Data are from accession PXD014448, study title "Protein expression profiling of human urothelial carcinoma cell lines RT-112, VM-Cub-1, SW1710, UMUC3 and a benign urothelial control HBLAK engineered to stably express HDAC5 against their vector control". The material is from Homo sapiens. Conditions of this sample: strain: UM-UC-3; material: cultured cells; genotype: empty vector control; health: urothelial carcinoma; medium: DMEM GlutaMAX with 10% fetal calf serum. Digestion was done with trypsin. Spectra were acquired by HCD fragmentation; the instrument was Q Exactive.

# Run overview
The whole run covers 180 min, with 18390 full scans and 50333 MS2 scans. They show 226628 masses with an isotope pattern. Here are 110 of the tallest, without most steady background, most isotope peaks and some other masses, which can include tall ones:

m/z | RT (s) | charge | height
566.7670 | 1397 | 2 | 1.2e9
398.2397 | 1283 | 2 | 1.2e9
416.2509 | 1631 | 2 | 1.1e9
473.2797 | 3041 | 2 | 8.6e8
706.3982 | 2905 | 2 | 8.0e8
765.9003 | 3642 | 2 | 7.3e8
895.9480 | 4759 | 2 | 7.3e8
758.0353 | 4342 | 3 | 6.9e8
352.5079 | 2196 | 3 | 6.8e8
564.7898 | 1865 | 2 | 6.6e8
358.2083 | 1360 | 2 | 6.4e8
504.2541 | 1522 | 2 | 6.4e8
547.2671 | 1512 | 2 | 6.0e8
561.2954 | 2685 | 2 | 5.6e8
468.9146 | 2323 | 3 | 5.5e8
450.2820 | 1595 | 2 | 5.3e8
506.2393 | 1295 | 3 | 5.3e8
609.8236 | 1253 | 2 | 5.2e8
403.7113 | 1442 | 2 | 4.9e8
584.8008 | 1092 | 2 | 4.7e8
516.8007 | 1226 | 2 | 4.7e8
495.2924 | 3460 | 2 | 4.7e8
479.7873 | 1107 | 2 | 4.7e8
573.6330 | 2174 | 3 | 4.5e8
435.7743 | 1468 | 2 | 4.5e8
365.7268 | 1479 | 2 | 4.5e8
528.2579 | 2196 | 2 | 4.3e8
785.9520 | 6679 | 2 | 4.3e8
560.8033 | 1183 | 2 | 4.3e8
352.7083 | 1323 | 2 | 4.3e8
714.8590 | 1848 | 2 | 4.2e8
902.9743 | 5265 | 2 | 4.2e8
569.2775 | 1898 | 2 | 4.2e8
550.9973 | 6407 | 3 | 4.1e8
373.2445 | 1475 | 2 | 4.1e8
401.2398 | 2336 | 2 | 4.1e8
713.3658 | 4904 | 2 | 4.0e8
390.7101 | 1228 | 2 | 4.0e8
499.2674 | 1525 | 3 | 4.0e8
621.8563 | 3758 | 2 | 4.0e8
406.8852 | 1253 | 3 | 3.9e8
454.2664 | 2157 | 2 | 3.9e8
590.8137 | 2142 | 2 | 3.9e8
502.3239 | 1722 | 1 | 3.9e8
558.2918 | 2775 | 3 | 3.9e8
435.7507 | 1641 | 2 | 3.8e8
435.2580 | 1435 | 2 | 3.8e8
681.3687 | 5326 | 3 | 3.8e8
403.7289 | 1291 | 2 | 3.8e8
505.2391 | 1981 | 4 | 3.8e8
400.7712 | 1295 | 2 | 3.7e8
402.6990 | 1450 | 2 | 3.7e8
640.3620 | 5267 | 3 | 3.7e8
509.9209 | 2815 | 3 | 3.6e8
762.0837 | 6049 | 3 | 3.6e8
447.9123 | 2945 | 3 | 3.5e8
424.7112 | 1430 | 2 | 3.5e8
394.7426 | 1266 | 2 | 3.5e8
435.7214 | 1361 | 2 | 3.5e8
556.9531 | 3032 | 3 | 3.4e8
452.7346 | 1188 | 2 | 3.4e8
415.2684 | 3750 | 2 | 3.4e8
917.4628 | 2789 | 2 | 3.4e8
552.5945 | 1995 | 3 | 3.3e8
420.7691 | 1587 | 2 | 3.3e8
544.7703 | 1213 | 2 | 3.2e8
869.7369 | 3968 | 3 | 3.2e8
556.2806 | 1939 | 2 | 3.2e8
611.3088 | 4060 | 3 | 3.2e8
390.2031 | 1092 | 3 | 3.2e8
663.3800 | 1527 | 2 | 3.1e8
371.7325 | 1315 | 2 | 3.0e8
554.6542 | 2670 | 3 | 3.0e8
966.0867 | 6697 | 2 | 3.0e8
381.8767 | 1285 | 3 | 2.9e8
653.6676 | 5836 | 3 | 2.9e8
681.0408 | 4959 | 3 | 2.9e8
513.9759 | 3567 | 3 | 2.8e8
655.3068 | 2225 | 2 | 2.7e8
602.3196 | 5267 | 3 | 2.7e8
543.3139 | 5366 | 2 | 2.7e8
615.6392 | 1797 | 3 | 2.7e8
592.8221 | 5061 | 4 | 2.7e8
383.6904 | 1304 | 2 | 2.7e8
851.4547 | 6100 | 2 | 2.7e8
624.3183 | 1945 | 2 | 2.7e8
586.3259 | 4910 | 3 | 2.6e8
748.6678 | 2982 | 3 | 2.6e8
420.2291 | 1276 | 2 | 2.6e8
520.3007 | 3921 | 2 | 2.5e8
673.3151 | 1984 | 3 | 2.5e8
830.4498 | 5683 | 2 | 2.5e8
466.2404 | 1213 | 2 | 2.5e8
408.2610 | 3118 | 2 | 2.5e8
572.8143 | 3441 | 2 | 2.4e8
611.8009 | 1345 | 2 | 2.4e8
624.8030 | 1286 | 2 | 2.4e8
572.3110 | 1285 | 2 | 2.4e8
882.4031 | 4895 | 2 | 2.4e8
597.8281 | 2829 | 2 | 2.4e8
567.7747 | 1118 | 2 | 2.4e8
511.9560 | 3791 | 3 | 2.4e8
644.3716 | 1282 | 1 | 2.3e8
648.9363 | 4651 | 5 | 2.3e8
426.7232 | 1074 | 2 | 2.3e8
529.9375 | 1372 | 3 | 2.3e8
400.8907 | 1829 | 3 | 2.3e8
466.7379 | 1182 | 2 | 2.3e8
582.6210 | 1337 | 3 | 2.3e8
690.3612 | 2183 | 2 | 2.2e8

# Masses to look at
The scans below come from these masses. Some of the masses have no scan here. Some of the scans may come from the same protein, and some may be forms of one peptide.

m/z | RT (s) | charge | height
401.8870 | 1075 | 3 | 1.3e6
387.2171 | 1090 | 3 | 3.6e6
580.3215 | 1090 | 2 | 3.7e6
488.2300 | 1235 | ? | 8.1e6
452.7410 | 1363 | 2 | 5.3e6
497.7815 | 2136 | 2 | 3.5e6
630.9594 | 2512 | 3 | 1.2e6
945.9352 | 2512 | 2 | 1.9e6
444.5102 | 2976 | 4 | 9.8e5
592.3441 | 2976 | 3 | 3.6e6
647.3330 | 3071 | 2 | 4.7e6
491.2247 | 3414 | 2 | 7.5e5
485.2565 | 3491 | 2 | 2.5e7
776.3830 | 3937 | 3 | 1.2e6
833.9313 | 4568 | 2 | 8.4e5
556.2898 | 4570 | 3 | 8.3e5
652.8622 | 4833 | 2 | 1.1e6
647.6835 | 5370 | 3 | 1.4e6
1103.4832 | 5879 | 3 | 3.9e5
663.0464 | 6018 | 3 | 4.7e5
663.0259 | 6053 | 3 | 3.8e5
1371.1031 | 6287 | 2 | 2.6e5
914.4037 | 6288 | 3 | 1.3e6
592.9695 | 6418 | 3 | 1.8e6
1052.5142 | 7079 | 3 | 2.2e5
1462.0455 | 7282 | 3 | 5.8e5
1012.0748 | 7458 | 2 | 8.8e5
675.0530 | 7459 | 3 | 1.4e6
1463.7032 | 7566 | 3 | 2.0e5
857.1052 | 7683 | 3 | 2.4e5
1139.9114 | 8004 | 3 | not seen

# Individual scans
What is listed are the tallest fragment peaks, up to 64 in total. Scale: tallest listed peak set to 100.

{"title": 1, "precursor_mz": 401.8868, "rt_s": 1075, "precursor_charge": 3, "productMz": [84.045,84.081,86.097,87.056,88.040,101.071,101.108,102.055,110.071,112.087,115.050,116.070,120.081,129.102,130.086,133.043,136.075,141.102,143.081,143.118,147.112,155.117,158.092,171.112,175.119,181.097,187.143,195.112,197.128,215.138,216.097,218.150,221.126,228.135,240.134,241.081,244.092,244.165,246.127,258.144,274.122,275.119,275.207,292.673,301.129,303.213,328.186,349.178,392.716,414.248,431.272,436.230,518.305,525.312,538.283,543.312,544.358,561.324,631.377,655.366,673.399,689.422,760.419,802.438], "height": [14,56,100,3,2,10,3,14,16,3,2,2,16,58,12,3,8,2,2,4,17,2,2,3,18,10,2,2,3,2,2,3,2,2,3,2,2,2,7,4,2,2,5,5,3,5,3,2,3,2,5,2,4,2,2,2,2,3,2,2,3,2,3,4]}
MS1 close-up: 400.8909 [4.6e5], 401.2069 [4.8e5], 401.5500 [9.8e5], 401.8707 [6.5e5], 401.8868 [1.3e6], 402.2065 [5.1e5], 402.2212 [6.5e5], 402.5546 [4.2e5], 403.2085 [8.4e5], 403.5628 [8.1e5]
Best hit: KC(+57.02)LEELQKR - high
Source protein: Proteasome subunit beta type-2 (PSMB2, P49721)
Peak labels: {"86.097": "imm L/I", "84.081": "imm K-NH3", "175.119": "y1+", "102.055": "imm E", "84.045": "imm E-H2O", "101.071": "imm Q", "431.272": "y3+", "303.213": "y2+", "802.438": "y6+", "392.716": "y6-H2O++", "673.399": "y5+", "112.087": "imm R-NH3", "133.043": "imm C(cam)", "101.108": "a1+", "158.092": "y1-NH3+", "544.358": "y4+", "414.248": "y3-NH3+", "538.283": "y8++"}

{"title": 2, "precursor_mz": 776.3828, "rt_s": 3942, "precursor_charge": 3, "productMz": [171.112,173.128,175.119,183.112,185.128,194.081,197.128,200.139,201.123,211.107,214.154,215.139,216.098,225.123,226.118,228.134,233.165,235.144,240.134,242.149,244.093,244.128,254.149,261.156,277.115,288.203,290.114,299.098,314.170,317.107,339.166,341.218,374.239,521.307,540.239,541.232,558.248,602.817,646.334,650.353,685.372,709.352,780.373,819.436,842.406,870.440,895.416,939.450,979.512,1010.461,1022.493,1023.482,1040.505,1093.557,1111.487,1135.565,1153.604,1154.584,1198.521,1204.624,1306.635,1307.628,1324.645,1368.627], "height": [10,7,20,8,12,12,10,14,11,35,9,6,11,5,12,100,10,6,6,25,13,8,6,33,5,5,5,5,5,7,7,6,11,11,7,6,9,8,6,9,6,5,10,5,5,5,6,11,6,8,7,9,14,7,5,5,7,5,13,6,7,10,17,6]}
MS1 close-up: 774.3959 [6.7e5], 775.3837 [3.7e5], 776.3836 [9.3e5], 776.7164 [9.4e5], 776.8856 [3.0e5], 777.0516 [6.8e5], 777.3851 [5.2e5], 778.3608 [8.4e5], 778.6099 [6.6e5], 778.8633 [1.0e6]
Best hit: none found

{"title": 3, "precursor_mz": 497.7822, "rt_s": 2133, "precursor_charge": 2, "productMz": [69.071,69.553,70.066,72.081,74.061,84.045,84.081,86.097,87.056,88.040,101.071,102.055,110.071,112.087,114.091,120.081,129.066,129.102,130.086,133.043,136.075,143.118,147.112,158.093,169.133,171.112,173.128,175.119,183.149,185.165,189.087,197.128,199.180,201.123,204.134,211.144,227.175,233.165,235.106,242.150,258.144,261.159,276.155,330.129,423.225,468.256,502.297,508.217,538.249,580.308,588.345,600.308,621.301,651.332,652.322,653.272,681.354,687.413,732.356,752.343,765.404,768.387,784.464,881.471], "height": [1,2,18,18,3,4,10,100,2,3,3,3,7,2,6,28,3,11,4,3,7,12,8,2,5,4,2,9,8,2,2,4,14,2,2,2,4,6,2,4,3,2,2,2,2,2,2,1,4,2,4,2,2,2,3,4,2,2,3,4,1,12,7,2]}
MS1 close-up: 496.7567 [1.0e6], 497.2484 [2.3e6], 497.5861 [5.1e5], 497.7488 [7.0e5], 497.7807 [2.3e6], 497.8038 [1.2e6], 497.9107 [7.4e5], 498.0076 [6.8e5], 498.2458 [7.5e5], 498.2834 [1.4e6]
Best hit: LLSTYLER - fairly high
Source protein: Nuclear pore complex protein Nup160 (NUP160, Q12769)
Peak labels: {"86.097": "imm L/I", "199.180": "a2+", "768.387": "y6+", "175.119": "y1+", "136.075": "imm Y", "84.045": "imm E-H2O", "227.175": "b2+", "102.055": "imm E", "74.061": "imm T", "681.354": "y5+", "580.308": "y4+", "881.471": "y7+", "112.087": "imm R-NH3", "158.093": "y1-NH3+"}
Apparently also in the isolation window: AGLVDDFEK (2+), giving b2+ 129.066, y1+ 147.112, b3+ 242.150, y2+ 276.155, y3+ 423.225, y4+ 538.249, y5+ 653.272, y6+ 752.343

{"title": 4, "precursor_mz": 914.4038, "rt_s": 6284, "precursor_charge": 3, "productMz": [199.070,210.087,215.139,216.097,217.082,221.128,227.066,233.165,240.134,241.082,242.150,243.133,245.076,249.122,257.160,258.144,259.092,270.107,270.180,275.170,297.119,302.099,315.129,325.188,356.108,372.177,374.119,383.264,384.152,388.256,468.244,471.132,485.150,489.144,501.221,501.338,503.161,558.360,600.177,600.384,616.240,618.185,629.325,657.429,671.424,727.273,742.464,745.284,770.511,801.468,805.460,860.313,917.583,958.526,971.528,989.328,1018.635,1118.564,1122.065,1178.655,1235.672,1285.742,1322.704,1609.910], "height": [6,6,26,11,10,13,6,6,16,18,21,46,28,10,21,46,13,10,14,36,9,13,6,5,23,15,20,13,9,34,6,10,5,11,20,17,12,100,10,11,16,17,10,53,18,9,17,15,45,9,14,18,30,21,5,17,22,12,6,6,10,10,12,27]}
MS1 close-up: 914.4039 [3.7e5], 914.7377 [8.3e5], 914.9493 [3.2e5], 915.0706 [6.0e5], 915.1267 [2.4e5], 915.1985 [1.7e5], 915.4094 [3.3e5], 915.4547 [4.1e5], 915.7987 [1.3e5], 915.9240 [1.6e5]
Best hit: LEEEDEDEEDGESGC(+57.02)TFLVGLIQK - high
Source protein: Calpain-2 catalytic subunit (CAPN2, P17655)
Peak labels: {"558.360": "y5+", "657.429": "y6+", "258.144": "y2-NH3+", "243.133": "b2+", "770.511": "y7+", "275.170": "y2+", "388.256": "y3+", "917.583": "y8+", "245.076": "int ED", "215.139": "a2+", "356.108": "int EED-H2O", "1018.635": "y9+", "242.150": "int IQ", "257.160": "y2-H2O+", "374.119": "int EED", "501.221": "b4+", "860.313": "b7+", "241.082": "int EE-H2O", "501.338": "y4+", "616.240": "b5+", "745.284": "b6+", "372.177": "b3+", "270.180": "int LVG", "221.128": "int TF-CO", "259.092": "int EE", "302.099": "int EDG", "383.264": "int LVGL", "1322.704": "y12+", "503.161": "int EEED", "489.144": "int EDED", "249.122": "int TF", "217.082": "int ES", "1235.672": "y11+", "727.273": "b6-H2O+", "199.070": "int ES-H2O", "227.066": "int ED-H2O", "1178.655": "y10+"}

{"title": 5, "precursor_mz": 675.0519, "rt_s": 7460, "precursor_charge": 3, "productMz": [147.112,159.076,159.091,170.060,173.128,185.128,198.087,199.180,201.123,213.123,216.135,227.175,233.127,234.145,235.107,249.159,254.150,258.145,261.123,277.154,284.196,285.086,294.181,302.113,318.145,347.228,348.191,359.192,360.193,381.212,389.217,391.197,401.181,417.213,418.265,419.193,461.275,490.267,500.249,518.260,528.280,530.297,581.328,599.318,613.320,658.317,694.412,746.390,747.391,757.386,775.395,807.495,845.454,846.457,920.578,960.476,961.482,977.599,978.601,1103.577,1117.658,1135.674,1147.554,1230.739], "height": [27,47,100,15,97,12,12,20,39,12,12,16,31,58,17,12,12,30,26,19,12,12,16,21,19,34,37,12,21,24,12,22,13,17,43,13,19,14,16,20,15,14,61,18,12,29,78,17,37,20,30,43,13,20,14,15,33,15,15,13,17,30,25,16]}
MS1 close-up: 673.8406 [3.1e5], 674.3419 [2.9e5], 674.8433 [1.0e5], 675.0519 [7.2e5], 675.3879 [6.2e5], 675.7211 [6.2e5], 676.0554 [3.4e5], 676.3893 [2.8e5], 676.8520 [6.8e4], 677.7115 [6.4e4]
Best hit: TGVTGPYVLGTGLILYALSK - high
Source protein: ATP synthase peripheral stalk subunit b, mitochondrial (ATP5PB, P24539)
Peak labels: {"694.412": "y6+", "581.328": "y5+", "234.145": "y2+", "159.076": "b2+", "418.265": "y4+", "807.495": "y7+", "201.123": "y4-NH3++", "348.191": "int LYA", "347.228": "y3+", "233.127": "int PY-CO", "775.395": "b8+", "258.145": "b3+", "1135.674": "y11+", "658.317": "b7-H2O+", "147.112": "y1+", "261.123": "int PY", "360.193": "int PYV", "199.180": "int LI-CO", "757.386": "b8-H2O+", "461.275": "int ILYA", "277.154": "int LY", "318.145": "int GPY", "417.213": "int GPYV", "1117.658": "y11-H2O+", "235.107": "int YA", "227.175": "int LI", "1230.739": "y12-H2O+", "978.601": "y9+ isotope", "977.599": "y9+", "530.297": "int PYVLG", "920.578": "y8+", "419.193": "int TGPY", "1103.577": "b12+", "249.159": "int LY-CO", "216.135": "y2-H2O+", "359.192": "b4+", "284.196": "int GLI", "185.128": "int AL"}

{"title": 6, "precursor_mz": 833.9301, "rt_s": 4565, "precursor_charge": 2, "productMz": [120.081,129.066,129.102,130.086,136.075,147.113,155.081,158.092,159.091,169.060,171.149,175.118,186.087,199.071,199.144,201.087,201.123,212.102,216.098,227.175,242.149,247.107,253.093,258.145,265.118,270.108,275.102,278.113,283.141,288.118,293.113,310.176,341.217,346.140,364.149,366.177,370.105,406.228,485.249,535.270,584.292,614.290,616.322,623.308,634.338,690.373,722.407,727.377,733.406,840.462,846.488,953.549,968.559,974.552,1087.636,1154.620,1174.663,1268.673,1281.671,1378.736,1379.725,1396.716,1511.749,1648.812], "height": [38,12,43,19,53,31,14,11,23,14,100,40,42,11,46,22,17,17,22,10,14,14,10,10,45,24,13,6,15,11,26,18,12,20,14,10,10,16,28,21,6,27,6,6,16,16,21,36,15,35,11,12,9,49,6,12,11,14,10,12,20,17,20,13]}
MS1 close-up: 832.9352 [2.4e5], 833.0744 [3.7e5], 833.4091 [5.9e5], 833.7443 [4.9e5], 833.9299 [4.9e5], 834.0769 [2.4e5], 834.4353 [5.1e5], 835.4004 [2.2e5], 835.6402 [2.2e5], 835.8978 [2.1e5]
Best hit: EYAESIGAIVVETSAK - high
Source protein: Ras-related protein Rab-31 (RAB31, Q13636)
Peak labels: {"136.075": "imm Y", "974.552": "y10+", "265.118": "a2+", "129.102": "y1-H2O+", "147.113": "y1+", "293.113": "b2+", "270.108": "int AES-H2O", "535.270": "y5+", "346.140": "b3-H2O+", "130.086": "y1-NH3+", "201.123": "y2-NH3+", "406.228": "y4+", "634.338": "y6+", "733.406": "y7+", "242.149": "int IGA", "364.149": "b3+", "275.102": "b2-H2O+", "341.217": "int GAIV", "846.488": "y8+", "288.118": "int AES", "1174.663": "y12+", "258.145": "int SIG", "616.322": "y6-H2O+", "1087.636": "y11+"}
Apparently also in the isolation window: VVTNYNSAHDQNSNLLIEYFR (3+), giving y1+ 175.118, b2+ 199.144, y3+ 485.249, y4+ 614.290, y5+ 727.377, y6+ 840.462, y9+ 1154.620, y11+ 1396.716, y12+ 1511.749, y13+ 1648.812

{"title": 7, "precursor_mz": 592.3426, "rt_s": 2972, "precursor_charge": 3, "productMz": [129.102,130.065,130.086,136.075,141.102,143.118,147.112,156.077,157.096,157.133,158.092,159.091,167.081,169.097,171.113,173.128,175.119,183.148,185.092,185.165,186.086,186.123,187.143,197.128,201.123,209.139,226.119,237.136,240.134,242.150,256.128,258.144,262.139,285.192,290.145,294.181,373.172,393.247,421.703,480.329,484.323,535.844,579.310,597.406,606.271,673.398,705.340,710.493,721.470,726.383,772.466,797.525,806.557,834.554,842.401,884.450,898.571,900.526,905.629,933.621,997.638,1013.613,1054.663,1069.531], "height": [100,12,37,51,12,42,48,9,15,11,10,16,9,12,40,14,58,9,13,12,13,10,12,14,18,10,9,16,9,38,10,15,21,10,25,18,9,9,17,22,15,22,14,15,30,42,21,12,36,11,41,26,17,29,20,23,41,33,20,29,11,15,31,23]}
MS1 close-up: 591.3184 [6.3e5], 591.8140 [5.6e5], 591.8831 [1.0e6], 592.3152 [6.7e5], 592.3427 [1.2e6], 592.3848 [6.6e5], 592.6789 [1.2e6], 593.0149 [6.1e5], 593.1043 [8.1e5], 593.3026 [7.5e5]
Best hit: RPLILQLVHVSQEDK - high
Source protein: Dynamin-1-like protein (DNM1L, O00429)
Peak labels: {"129.102": "y1-H2O+", "175.119": "b3-H2O++", "147.112": "y1+", "130.086": "y1-NH3+", "721.470": "b6+", "606.271": "y5+", "834.554": "b7+", "933.621": "b8+", "535.844": "b9++", "480.329": "b4+", "262.139": "y2+", "705.340": "y6+", "905.629": "a8+", "842.401": "y7+", "421.703": "y7++", "806.557": "a7+", "237.136": "b2-NH3+", "373.172": "y3-H2O+"}
Apparently also in the isolation window: KGVTSILPVLR (2+), giving b2+ 186.123, b3+ 285.192, y4+ 484.323, y5+ 597.406, y6+ 710.493, y7+ 797.525, y8+ 898.571, y9+ 997.638, y10+ 1054.663

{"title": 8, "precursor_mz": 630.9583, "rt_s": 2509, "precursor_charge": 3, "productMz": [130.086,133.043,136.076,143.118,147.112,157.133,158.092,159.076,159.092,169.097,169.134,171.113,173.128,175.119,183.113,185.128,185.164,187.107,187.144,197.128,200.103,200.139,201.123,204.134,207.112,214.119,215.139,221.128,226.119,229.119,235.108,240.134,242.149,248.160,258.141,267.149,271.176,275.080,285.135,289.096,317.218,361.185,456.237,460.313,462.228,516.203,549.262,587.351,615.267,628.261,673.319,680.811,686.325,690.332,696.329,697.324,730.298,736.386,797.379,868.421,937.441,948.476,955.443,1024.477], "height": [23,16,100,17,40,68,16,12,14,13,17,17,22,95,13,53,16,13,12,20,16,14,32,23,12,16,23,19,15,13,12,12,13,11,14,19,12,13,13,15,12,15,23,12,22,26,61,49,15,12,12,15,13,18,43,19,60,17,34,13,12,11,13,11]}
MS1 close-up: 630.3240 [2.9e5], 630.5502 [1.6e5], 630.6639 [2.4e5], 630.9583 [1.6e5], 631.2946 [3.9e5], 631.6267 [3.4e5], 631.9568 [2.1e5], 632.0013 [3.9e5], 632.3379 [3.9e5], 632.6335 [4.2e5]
Best hit: ALVNC(+57.02)QYSSATFSTGER - high
Source protein: Exosome complex component RRP41 (EXOSC4, Q9NPD3)
Peak labels: {"136.076": "imm Y", "175.119": "y1+", "157.133": "a2+", "549.262": "y5+", "185.128": "b2+", "696.329": "y6+", "797.379": "y7+", "462.228": "y4+", "133.043": "imm C(cam)", "158.092": "y1-NH3+", "361.185": "y3+", "955.443": "y9+", "868.421": "y8+", "686.325": "b6+", "937.441": "y9-H2O+", "1024.477": "y10-H2O+"}

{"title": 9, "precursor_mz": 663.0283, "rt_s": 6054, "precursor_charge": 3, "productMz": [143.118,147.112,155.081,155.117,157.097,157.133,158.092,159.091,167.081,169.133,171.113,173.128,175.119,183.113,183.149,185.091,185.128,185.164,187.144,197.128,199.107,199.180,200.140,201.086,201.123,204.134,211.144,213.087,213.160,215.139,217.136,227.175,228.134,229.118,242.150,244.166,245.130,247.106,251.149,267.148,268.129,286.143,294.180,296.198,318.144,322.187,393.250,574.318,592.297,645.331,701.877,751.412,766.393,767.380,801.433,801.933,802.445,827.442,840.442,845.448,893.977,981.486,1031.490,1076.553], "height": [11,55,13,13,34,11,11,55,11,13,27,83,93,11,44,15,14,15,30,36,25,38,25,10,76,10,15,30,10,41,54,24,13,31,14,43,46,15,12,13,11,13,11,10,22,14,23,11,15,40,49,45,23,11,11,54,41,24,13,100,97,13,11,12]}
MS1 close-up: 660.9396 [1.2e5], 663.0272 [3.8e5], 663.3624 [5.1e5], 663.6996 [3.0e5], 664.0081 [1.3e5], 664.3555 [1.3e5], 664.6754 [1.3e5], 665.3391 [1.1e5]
Best hit: VTPSTVLLQVLEDTC(+57.02)RR - high
Source protein: Tether containing UBX domain for GLUT4 (ASPSCR1, Q9BZE9)
Peak labels: {"845.448": "y14++", "893.977": "y15++", "175.119": "y1+", "173.128": "a2+", "201.123": "b2+", "801.933": "y13++", "701.877": "y11++", "751.412": "y12++", "645.331": "y10++", "592.297": "y4+", "183.113": "b2-H2O+", "1031.490": "y8-NH3+", "158.092": "y1-NH3+"}

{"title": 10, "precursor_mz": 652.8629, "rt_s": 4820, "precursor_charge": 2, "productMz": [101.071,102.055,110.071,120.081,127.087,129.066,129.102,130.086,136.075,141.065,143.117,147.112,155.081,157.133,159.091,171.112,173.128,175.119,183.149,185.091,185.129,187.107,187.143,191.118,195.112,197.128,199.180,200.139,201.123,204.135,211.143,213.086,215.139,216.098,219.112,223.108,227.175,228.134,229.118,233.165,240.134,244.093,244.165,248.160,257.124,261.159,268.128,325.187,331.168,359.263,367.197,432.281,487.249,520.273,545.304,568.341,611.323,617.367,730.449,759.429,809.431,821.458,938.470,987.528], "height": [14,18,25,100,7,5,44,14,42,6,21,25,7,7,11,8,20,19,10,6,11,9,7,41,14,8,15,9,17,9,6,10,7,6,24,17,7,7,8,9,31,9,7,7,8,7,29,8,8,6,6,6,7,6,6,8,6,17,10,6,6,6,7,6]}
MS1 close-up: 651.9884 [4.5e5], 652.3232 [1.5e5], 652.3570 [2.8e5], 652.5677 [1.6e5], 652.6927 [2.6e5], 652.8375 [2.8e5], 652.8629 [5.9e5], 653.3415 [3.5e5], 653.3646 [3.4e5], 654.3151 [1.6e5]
Best hit: AFENLLGQALTK - high
Source protein: LIM domain only protein 7 (LMO7, Q8WWI1)
Peak labels: {"120.081": "imm F", "129.102": "y1-H2O+", "191.118": "a2+", "147.112": "y1+", "219.112": "b2+", "102.055": "imm E", "617.367": "y6+", "130.086": "y1-NH3+", "101.071": "imm Q", "730.449": "y7+", "257.124": "int GQA", "248.160": "y2+", "432.281": "y4+"}

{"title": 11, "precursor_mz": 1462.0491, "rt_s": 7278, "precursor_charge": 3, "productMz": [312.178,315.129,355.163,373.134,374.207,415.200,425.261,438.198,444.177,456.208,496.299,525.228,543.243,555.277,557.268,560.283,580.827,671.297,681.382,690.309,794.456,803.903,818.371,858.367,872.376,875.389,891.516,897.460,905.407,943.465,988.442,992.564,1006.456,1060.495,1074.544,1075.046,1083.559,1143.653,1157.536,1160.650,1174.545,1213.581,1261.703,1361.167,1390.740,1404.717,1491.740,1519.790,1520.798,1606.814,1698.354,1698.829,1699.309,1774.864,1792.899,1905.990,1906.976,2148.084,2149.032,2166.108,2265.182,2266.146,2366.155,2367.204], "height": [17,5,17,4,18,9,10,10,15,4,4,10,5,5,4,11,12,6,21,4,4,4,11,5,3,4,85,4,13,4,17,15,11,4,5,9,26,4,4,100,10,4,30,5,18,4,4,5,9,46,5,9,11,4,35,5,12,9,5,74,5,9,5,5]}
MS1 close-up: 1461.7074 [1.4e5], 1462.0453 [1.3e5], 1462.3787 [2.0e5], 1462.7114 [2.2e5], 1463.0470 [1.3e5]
Best hit: VQADEQFGIWLDSSSPEQ(+0.98)TVPYLWSEETPATPIGQAIHR - low; alternatively VQADEQFGIWLDSSSPEQTVPYLWSEETPATPIGQAIHR as its M+1 isotope - very low
Source protein: Cytoplasmic dynein 1 heavy chain 1 (DYNC1H1, Q14204), if the peptide is right
Peak labels, taking the likeliest candidate: {"1160.650": "y11+", "891.516": "y8+", "2166.108": "y19+", "1606.814": "y15+", "1792.899": "y16+", "1261.703": "y12+", "1083.559": "y19++", "681.382": "y6+", "1390.740": "y13+", "374.207": "int PYL", "312.178": "y2+", "992.564": "y9+", "580.827": "y11++", "818.371": "b7+", "560.283": "int PYLW", "1174.545": "b10+", "525.228": "b5-H2O+", "425.261": "y3+", "2148.084": "y19-H2O+", "415.200": "int WLD", "1520.798": "y14+ isotope", "1698.829": "y30++", "1075.046": "y19-NH3++", "671.297": "b6+", "1519.790": "y14+", "543.243": "b5+", "858.367": "b8-NH3+", "1361.167": "y24++", "1074.544": "y19-H2O++", "315.129": "int QAD", "2149.032": "y19-NH3+", "2265.182": "y20+", "1905.990": "y17+", "803.903": "y15++", "1774.864": "y16-H2O+", "496.299": "y4+", "1491.740": "y27++", "373.134": "int DEQ", "875.389": "b8+", "1404.717": "y25++", "794.456": "y7+", "1157.536": "b10-NH3+"}

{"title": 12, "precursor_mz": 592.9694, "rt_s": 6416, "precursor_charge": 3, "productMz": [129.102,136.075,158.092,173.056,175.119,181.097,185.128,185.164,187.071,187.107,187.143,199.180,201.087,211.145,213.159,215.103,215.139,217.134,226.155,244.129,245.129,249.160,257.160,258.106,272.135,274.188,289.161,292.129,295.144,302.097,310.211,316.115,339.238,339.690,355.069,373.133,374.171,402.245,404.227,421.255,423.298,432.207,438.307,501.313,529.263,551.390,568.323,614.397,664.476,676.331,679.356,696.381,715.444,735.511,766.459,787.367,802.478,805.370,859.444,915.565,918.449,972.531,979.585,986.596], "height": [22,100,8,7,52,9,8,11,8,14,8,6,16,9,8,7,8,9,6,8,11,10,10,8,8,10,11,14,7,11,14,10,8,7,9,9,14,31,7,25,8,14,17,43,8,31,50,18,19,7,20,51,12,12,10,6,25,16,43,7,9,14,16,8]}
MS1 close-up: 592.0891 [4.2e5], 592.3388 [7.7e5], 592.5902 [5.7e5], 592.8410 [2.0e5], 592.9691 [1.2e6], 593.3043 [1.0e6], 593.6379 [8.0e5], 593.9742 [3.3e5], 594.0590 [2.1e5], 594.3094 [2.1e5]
Best hit: DKTSPFELYQFFVR - high
Source protein: Tyrosine--tRNA ligase, mitochondrial (YARS2, Q9Y2Z4)
Peak labels: {"136.075": "imm Y", "175.119": "y1+", "696.381": "y5+", "568.323": "y4+", "859.444": "y6+", "421.255": "y3+", "679.356": "y5-NH3+", "805.370": "b7+", "292.129": "int YQ", "374.171": "int PFE", "432.207": "b4+", "972.531": "y7+", "245.129": "int PF", "257.160": "y2-NH3+", "274.188": "y2+", "217.134": "int PF-CO", "918.449": "b8+", "158.092": "y1-NH3+", "529.263": "b5+", "244.129": "b2+", "676.331": "b6+", "404.227": "y3-NH3+", "295.144": "int FF", "787.367": "b7-H2O+"}

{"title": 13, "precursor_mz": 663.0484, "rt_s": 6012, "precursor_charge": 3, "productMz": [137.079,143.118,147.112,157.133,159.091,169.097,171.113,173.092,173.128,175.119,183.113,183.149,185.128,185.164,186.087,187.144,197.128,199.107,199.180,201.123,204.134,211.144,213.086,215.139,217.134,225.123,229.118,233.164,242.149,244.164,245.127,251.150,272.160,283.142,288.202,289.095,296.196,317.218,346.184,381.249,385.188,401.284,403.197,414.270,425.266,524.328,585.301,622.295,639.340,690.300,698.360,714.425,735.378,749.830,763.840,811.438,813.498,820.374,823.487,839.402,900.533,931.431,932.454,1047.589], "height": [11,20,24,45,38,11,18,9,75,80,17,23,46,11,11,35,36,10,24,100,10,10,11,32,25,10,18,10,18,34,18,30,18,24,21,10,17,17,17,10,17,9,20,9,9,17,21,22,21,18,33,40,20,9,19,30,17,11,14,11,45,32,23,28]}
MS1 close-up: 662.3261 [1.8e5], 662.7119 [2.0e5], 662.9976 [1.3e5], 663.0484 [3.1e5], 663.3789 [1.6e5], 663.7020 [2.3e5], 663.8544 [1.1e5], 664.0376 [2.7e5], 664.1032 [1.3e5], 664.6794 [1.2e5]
Best hit: unassigned

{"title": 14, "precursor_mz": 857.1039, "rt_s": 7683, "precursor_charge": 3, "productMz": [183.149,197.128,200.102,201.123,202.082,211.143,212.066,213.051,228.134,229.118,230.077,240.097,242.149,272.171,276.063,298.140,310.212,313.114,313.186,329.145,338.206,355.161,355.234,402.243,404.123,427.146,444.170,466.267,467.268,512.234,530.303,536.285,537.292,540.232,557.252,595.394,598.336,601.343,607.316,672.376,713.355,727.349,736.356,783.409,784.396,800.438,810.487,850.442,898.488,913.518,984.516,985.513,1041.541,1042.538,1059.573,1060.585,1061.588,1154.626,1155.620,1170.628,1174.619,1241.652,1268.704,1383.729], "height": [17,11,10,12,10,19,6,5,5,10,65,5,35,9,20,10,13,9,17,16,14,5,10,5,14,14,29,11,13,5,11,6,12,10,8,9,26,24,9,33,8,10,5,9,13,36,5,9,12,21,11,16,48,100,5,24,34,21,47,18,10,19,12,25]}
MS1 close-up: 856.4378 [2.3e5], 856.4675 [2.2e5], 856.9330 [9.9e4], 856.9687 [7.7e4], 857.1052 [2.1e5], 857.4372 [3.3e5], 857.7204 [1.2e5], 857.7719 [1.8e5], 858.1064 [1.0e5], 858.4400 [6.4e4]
Best hit: DC(+57.02)QPLLSSLSNLAEQLQAAQNLR - high
Source protein: AFG2-interacting ribosome maturation factor (AIRIM, Q9NX04)
Peak labels: {"800.438": "y7+", "672.376": "y6+", "601.343": "y5+", "913.518": "y8+", "276.063": "b2+", "1241.652": "y11+", "1170.628": "y10+", "313.186": "int LQA", "329.145": "int AEQ", "404.123": "b3+", "530.303": "y4+", "727.349": "b6+", "783.409": "y7-NH3+", "402.243": "y3+"}

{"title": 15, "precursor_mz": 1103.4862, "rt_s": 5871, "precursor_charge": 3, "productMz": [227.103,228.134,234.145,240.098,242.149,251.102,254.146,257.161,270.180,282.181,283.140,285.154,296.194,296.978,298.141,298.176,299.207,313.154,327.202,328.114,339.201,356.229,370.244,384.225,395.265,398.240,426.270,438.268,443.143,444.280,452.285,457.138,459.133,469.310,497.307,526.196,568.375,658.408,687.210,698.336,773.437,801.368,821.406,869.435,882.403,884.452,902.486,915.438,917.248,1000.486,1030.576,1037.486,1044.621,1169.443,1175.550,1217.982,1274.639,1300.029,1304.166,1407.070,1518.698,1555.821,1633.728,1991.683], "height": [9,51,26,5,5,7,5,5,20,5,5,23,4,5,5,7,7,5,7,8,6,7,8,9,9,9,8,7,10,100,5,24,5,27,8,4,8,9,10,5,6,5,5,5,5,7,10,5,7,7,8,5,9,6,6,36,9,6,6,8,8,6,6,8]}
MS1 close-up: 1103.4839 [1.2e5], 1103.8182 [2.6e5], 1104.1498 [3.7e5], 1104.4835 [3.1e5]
Best hit: GGLVGLVDYPDDDEDDDEDEDKEDTLPLSK - high
Source protein: Serine/threonine-protein phosphatase 4 regulatory subunit 3A (PPP4R3A, Q6IN85)
Peak labels: {"444.280": "y4+", "228.134": "b3+", "1217.982": "y21++", "469.310": "a6+", "234.145": "y2+", "270.180": "y5-H2O++", "687.210": "int PDDDED", "443.143": "int PDDD", "902.486": "y8+", "658.408": "y6+", "384.225": "b5+", "1274.639": "y11+", "1518.698": "y13+", "426.270": "y4-H2O+", "497.307": "b6+", "328.114": "int PDD", "1030.576": "y9+", "356.229": "a5+", "299.207": "a4+", "298.176": "int PLS", "327.202": "b4+", "1169.443": "y20++", "1633.728": "y14+", "773.437": "y7+"}

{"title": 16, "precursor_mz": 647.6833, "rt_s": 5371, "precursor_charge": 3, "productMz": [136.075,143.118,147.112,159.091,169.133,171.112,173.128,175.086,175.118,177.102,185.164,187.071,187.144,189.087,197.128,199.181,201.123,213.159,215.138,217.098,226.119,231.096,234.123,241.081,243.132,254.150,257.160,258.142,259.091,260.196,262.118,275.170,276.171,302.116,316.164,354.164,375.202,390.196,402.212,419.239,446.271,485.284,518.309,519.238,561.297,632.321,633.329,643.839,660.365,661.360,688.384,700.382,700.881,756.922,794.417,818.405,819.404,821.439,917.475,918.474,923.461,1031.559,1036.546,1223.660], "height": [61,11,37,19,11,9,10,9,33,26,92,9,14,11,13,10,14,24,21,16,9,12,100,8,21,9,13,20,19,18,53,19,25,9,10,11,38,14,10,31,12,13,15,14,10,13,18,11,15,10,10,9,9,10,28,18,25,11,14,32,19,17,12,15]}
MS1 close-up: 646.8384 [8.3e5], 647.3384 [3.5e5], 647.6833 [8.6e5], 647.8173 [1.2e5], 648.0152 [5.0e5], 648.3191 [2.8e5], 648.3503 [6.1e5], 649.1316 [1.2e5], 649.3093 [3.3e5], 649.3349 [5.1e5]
Best hit: VISTMSVGIDHLALDEIK - fairly high
Source protein: Glyoxylate reductase/hydroxypyruvate reductase (GRHPR, Q9UBQ7)
Peak labels: {"185.164": "a2+", "147.112": "y1+", "213.159": "b2+", "260.196": "y2+", "1223.660": "y11+", "688.384": "y6+"}

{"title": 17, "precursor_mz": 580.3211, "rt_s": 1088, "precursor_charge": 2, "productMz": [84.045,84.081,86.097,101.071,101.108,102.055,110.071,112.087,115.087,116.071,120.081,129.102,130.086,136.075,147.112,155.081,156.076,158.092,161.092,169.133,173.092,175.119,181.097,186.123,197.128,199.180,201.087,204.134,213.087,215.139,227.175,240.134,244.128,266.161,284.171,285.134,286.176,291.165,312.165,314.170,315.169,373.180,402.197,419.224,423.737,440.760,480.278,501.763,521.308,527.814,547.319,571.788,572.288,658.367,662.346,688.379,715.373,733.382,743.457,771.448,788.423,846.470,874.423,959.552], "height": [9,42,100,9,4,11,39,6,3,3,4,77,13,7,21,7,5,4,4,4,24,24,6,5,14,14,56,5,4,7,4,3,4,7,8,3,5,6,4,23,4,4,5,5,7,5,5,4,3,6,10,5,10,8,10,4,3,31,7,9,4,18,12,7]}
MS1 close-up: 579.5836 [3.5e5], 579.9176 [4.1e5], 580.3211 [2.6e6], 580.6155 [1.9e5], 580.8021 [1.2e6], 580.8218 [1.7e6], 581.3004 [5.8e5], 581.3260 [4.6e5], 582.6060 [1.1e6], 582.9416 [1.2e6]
Best hit: AEIIADKQSGK - high
Source protein: Heterogeneous nuclear ribonucleoprotein A0 (HNRNPA0, Q13151)
Peak labels: {"86.097": "imm L/I", "129.102": "y1-H2O+", "201.087": "b2+", "84.081": "imm K-NH3", "733.382": "y7+", "173.092": "a2+", "314.170": "b3+", "147.112": "y1+", "846.470": "y8+", "199.180": "int II-CO", "130.086": "y1-NH3+", "102.055": "imm E", "662.346": "y6+", "547.319": "y5+", "84.045": "imm E-H2O", "101.071": "imm Q", "423.737": "y8++", "959.552": "y9+", "291.165": "y3+", "419.224": "y4+", "480.278": "y9++", "186.123": "y2-H2O+", "402.197": "y4-NH3+", "204.134": "y2+", "286.176": "a3+", "227.175": "int II", "244.128": "int DK", "101.108": "imm K", "715.373": "y7-H2O+"}

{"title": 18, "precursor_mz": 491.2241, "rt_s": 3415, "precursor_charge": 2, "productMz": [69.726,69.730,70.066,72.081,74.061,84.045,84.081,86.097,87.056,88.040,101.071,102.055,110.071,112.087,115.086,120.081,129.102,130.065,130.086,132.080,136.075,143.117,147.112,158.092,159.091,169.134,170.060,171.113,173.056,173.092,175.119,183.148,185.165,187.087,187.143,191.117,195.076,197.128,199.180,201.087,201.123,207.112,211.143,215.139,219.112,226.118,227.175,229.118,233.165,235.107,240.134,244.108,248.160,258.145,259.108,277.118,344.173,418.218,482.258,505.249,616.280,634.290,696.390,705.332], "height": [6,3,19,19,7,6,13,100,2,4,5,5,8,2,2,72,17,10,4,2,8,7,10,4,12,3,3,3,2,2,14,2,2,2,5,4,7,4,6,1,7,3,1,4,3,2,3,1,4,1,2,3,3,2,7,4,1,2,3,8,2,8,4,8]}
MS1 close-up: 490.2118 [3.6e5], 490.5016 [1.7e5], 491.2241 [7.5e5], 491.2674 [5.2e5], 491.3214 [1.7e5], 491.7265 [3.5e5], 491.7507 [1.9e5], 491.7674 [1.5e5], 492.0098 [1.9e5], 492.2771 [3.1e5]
Best hit: (+42.01)-SFAESGWR - high
Source protein: ADP-ribosylation factor-like protein 6-interacting protein 6 (ARL6IP6, Q8N6S5)
Peak labels: {"120.081": "imm F", "175.119": "y1+", "159.091": "imm W", "505.249": "y4+", "634.290": "y5+", "705.332": "y6+", "259.108": "b2-H2O+", "84.045": "imm E-H2O", "102.055": "a1+", "158.092": "y1-NH3+", "277.118": "b2+", "616.280": "y5-H2O+", "112.087": "imm R-NH3", "418.218": "y3+", "344.173": "y2-NH3+"}

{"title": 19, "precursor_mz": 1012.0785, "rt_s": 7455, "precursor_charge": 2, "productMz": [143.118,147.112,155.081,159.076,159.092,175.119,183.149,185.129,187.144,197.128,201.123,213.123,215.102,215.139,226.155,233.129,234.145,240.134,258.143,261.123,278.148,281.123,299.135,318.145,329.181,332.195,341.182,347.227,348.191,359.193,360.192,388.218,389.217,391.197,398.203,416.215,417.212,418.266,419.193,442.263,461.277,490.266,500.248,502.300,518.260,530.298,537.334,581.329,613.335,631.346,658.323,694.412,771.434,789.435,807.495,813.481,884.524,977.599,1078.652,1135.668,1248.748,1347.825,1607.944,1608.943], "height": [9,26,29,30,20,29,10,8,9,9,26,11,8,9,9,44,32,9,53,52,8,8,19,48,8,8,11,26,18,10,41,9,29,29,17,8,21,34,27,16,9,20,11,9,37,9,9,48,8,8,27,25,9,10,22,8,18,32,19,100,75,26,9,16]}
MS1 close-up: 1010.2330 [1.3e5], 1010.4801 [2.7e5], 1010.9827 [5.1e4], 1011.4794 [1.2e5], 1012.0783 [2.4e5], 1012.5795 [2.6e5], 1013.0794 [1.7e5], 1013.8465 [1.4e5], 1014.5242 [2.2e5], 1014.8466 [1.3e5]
Same neutral mass as scan 5, at another charge and at about the same time. Recurring here: scan 5's y2+, y3+, y4+, y5+, y6+, y7+, y9+ and y11+.
Best hit: TGVTGPYVLGTGLILYALSK - high
Source protein: ATP synthase peripheral stalk subunit b, mitochondrial (ATP5PB, P24539)
Peak labels: {"1135.668": "y11+", "1248.748": "y12+", "258.143": "b3+", "261.123": "int PY", "318.145": "int GPY", "581.329": "y5+", "233.129": "int PY-CO", "360.192": "int PYV", "418.266": "y4+", "234.145": "y2+", "977.599": "y9+", "159.076": "b2+", "155.081": "int GP", "419.193": "int TGPY", "658.323": "b7-H2O+", "147.112": "y1+", "201.123": "int VT", "347.227": "y3+", "1347.825": "y13+", "694.412": "y6+", "807.495": "y7+", "417.212": "int GPYV", "1078.652": "y10+", "348.191": "int LYA", "398.203": "b5-H2O+", "1608.943": "y15+ isotope", "341.182": "b4-H2O+", "359.193": "b4+", "240.134": "b3-H2O+", "530.298": "int PYVLG", "1607.944": "y15+", "388.218": "a5+", "461.277": "int ILYA", "185.129": "int AL", "631.346": "int PYVLGT", "329.181": "int LGTG", "416.215": "b5+"}

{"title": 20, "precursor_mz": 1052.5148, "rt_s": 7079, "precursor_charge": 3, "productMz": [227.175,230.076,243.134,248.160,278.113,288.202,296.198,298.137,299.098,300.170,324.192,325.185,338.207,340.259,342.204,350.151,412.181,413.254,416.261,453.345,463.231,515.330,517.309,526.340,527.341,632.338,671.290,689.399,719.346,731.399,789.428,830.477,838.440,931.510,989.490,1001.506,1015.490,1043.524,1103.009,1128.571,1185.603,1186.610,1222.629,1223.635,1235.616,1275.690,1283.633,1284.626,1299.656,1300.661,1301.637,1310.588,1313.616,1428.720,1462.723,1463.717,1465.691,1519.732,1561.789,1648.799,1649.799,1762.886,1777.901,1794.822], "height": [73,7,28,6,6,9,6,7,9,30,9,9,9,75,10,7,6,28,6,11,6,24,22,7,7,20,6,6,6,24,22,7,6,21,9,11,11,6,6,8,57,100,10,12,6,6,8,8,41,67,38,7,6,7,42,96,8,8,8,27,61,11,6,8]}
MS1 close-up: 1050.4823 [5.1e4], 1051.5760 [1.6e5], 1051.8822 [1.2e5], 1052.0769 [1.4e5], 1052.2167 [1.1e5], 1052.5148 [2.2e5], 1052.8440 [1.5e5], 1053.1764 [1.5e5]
Best hit: NDSLYGISNIDTTIEGTSDDLTVVDAASLR - fairly high
Source protein: Isoform 4 of Mitochondrial fission factor (MFF, Q9GZY8-4)
Peak labels: {"1463.717": "y28++", "1462.723": "y14+", "1648.799": "y16+", "731.399": "y7+", "517.309": "y5+", "931.510": "y9+", "632.338": "y6+", "288.202": "y2+", "299.098": "b3-H2O+", "1794.822": "b17+", "1519.732": "y15+", "830.477": "y8+", "230.076": "b2+", "412.181": "b4-H2O+"}
Apparently also in the isolation window: LILLWYNPVTEEDVQLR (2+), giving b2+ 227.175, b3+ 340.259, y3+ 416.261, y4+ 515.330, y10+ 1185.603

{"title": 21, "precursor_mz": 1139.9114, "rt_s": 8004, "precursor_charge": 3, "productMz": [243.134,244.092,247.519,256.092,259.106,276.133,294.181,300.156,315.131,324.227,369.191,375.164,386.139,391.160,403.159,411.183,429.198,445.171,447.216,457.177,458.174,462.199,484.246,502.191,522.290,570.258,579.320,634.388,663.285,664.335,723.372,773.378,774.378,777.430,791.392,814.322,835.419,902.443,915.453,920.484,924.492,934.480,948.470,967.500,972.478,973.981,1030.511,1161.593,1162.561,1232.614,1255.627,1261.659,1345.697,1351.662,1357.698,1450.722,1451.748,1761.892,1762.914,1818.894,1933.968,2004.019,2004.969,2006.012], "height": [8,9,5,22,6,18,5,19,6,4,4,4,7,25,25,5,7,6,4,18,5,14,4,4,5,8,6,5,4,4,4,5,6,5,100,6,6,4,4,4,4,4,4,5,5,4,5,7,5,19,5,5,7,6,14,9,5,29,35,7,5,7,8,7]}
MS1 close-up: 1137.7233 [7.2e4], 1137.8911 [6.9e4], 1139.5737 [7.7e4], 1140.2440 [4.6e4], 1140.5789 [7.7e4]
Best hit: no confident match

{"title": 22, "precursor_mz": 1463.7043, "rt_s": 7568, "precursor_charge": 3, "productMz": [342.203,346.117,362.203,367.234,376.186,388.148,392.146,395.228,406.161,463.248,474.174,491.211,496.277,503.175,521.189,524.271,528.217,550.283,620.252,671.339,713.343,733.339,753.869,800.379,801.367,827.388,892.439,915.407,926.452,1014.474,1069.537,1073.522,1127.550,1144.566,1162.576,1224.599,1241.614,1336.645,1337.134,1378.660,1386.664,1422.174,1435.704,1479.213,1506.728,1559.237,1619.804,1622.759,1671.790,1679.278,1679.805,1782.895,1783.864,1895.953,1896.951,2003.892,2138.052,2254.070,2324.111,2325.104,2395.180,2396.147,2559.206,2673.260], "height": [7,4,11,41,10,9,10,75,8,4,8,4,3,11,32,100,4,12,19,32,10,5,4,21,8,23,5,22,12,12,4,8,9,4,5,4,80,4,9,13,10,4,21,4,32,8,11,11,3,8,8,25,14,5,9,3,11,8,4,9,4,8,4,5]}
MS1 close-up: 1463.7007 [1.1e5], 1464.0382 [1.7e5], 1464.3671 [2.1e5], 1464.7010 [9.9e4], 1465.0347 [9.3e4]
Best hit: QALVEFEDVLGAC(+57.02)NAVNYAADN(+0.98)QIYIAGHPAFVNYSTSQK - low; alternatively QALVEFEDVLGAC(+57.02)NAVN(+0.98)YAADNQIYIAGHPAFVNYSTSQK - very low; alternatively QALVEFEDVLGAC(+57.02)NAVNYAADNQ(+0.98)IYIAGHPAFVNYSTSQK - very low
Source protein: Heterogeneous nuclear ribonucleoprotein L (HNRNPL, P14866), if the peptide is right
Peak labels, taking the likeliest candidate: {"524.271": "b5-NH3+", "1241.614": "y11+", "395.228": "b4-NH3+", "521.189": "int EFED", "671.339": "b6-NH3+", "1506.728": "y14+", "1782.895": "y16+", "827.388": "y7+", "915.407": "b8-NH3+", "1435.704": "y13+", "800.379": "b7-NH3+", "1378.660": "y12+", "1014.474": "b9-NH3+", "550.283": "y5+", "926.452": "y8+", "362.203": "y3+", "1619.804": "y15+", "392.146": "int FED", "376.186": "int VEF", "1386.664": "y25++", "713.343": "y6+", "1896.951": "y17+ isotope", "2325.104": "y21+", "1337.134": "y24++", "1127.550": "y20++", "388.148": "int EFE-H2O", "1559.237": "y28++", "406.161": "int EFE", "1679.805": "y31++", "1073.522": "y9+", "2254.070": "y20+", "2396.147": "y22+", "342.203": "int LVE", "2673.260": "y24+", "1895.953": "y17+", "1479.213": "y27++", "753.869": "y14++", "463.248": "y4+", "491.211": "int FEDV", "1422.174": "y26++", "1144.566": "b10+", "1224.599": "y11-NH3+", "346.117": "int AC(+57.02)N", "2559.206": "y23+"}

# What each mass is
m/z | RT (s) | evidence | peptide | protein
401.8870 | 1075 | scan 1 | KC(+57.02)LEELQKR | PSMB2
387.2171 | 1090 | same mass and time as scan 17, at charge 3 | AEIIADKQSGK | HNRNPA0
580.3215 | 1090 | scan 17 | AEIIADKQSGK | HNRNPA0
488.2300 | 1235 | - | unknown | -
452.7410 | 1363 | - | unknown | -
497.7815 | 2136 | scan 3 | LLSTYLER | NUP160
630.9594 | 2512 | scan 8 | ALVNC(+57.02)QYSSATFSTGER | EXOSC4
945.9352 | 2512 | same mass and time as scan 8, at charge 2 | ALVNC(+57.02)QYSSATFSTGER | EXOSC4
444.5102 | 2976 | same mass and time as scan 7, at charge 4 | RPLILQLVHVSQEDK | DNM1L
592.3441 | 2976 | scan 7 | RPLILQLVHVSQEDK | DNM1L
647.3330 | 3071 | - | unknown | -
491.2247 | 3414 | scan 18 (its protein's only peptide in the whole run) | (+42.01)-SFAESGWR | ARL6IP6 (rests on one peptide)
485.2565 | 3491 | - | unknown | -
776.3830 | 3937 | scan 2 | unknown | -
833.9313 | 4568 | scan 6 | EYAESIGAIVVETSAK | RAB31
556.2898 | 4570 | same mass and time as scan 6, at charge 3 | EYAESIGAIVVETSAK | RAB31
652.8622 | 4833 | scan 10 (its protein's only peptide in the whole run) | AFENLLGQALTK | LMO7 (rests on one peptide)
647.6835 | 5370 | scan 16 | VISTMSVGIDHLALDEIK | GRHPR
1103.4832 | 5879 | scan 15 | GGLVGLVDYPDDDEDDDEDEDKEDTLPLSK | PPP4R3A
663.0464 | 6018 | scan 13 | unknown | -
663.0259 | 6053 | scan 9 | VTPSTVLLQVLEDTC(+57.02)RR | ASPSCR1
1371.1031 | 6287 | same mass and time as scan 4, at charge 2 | LEEEDEDEEDGESGC(+57.02)TFLVGLIQK | CAPN2
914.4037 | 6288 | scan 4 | LEEEDEDEEDGESGC(+57.02)TFLVGLIQK | CAPN2
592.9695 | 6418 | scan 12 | DKTSPFELYQFFVR | YARS2
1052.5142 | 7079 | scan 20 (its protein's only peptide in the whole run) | NDSLYGISNIDTTIEGTSDDLTVVDAASLR | MFF (rests on one peptide)
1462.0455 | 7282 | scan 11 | VQADEQFGIWLDSSSPEQ(+0.98)TVPYLWSEETPATPIGQAIHR (uncertain) | DYNC1H1, if the peptide is right
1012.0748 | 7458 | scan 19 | TGVTGPYVLGTGLILYALSK | ATP5PB
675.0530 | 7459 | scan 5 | TGVTGPYVLGTGLILYALSK | ATP5PB
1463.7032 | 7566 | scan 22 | QALVEFEDVLGAC(+57.02)NAVNYAADN(+0.98)QIYIAGHPAFVNYSTSQK (only a guess) | HNRNPL, if the peptide is right
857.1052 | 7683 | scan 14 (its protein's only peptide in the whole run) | DC(+57.02)QPLLSSLSNLAEQLQAAQNLR | AIRIM (rests on one peptide)
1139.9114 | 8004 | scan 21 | unknown | -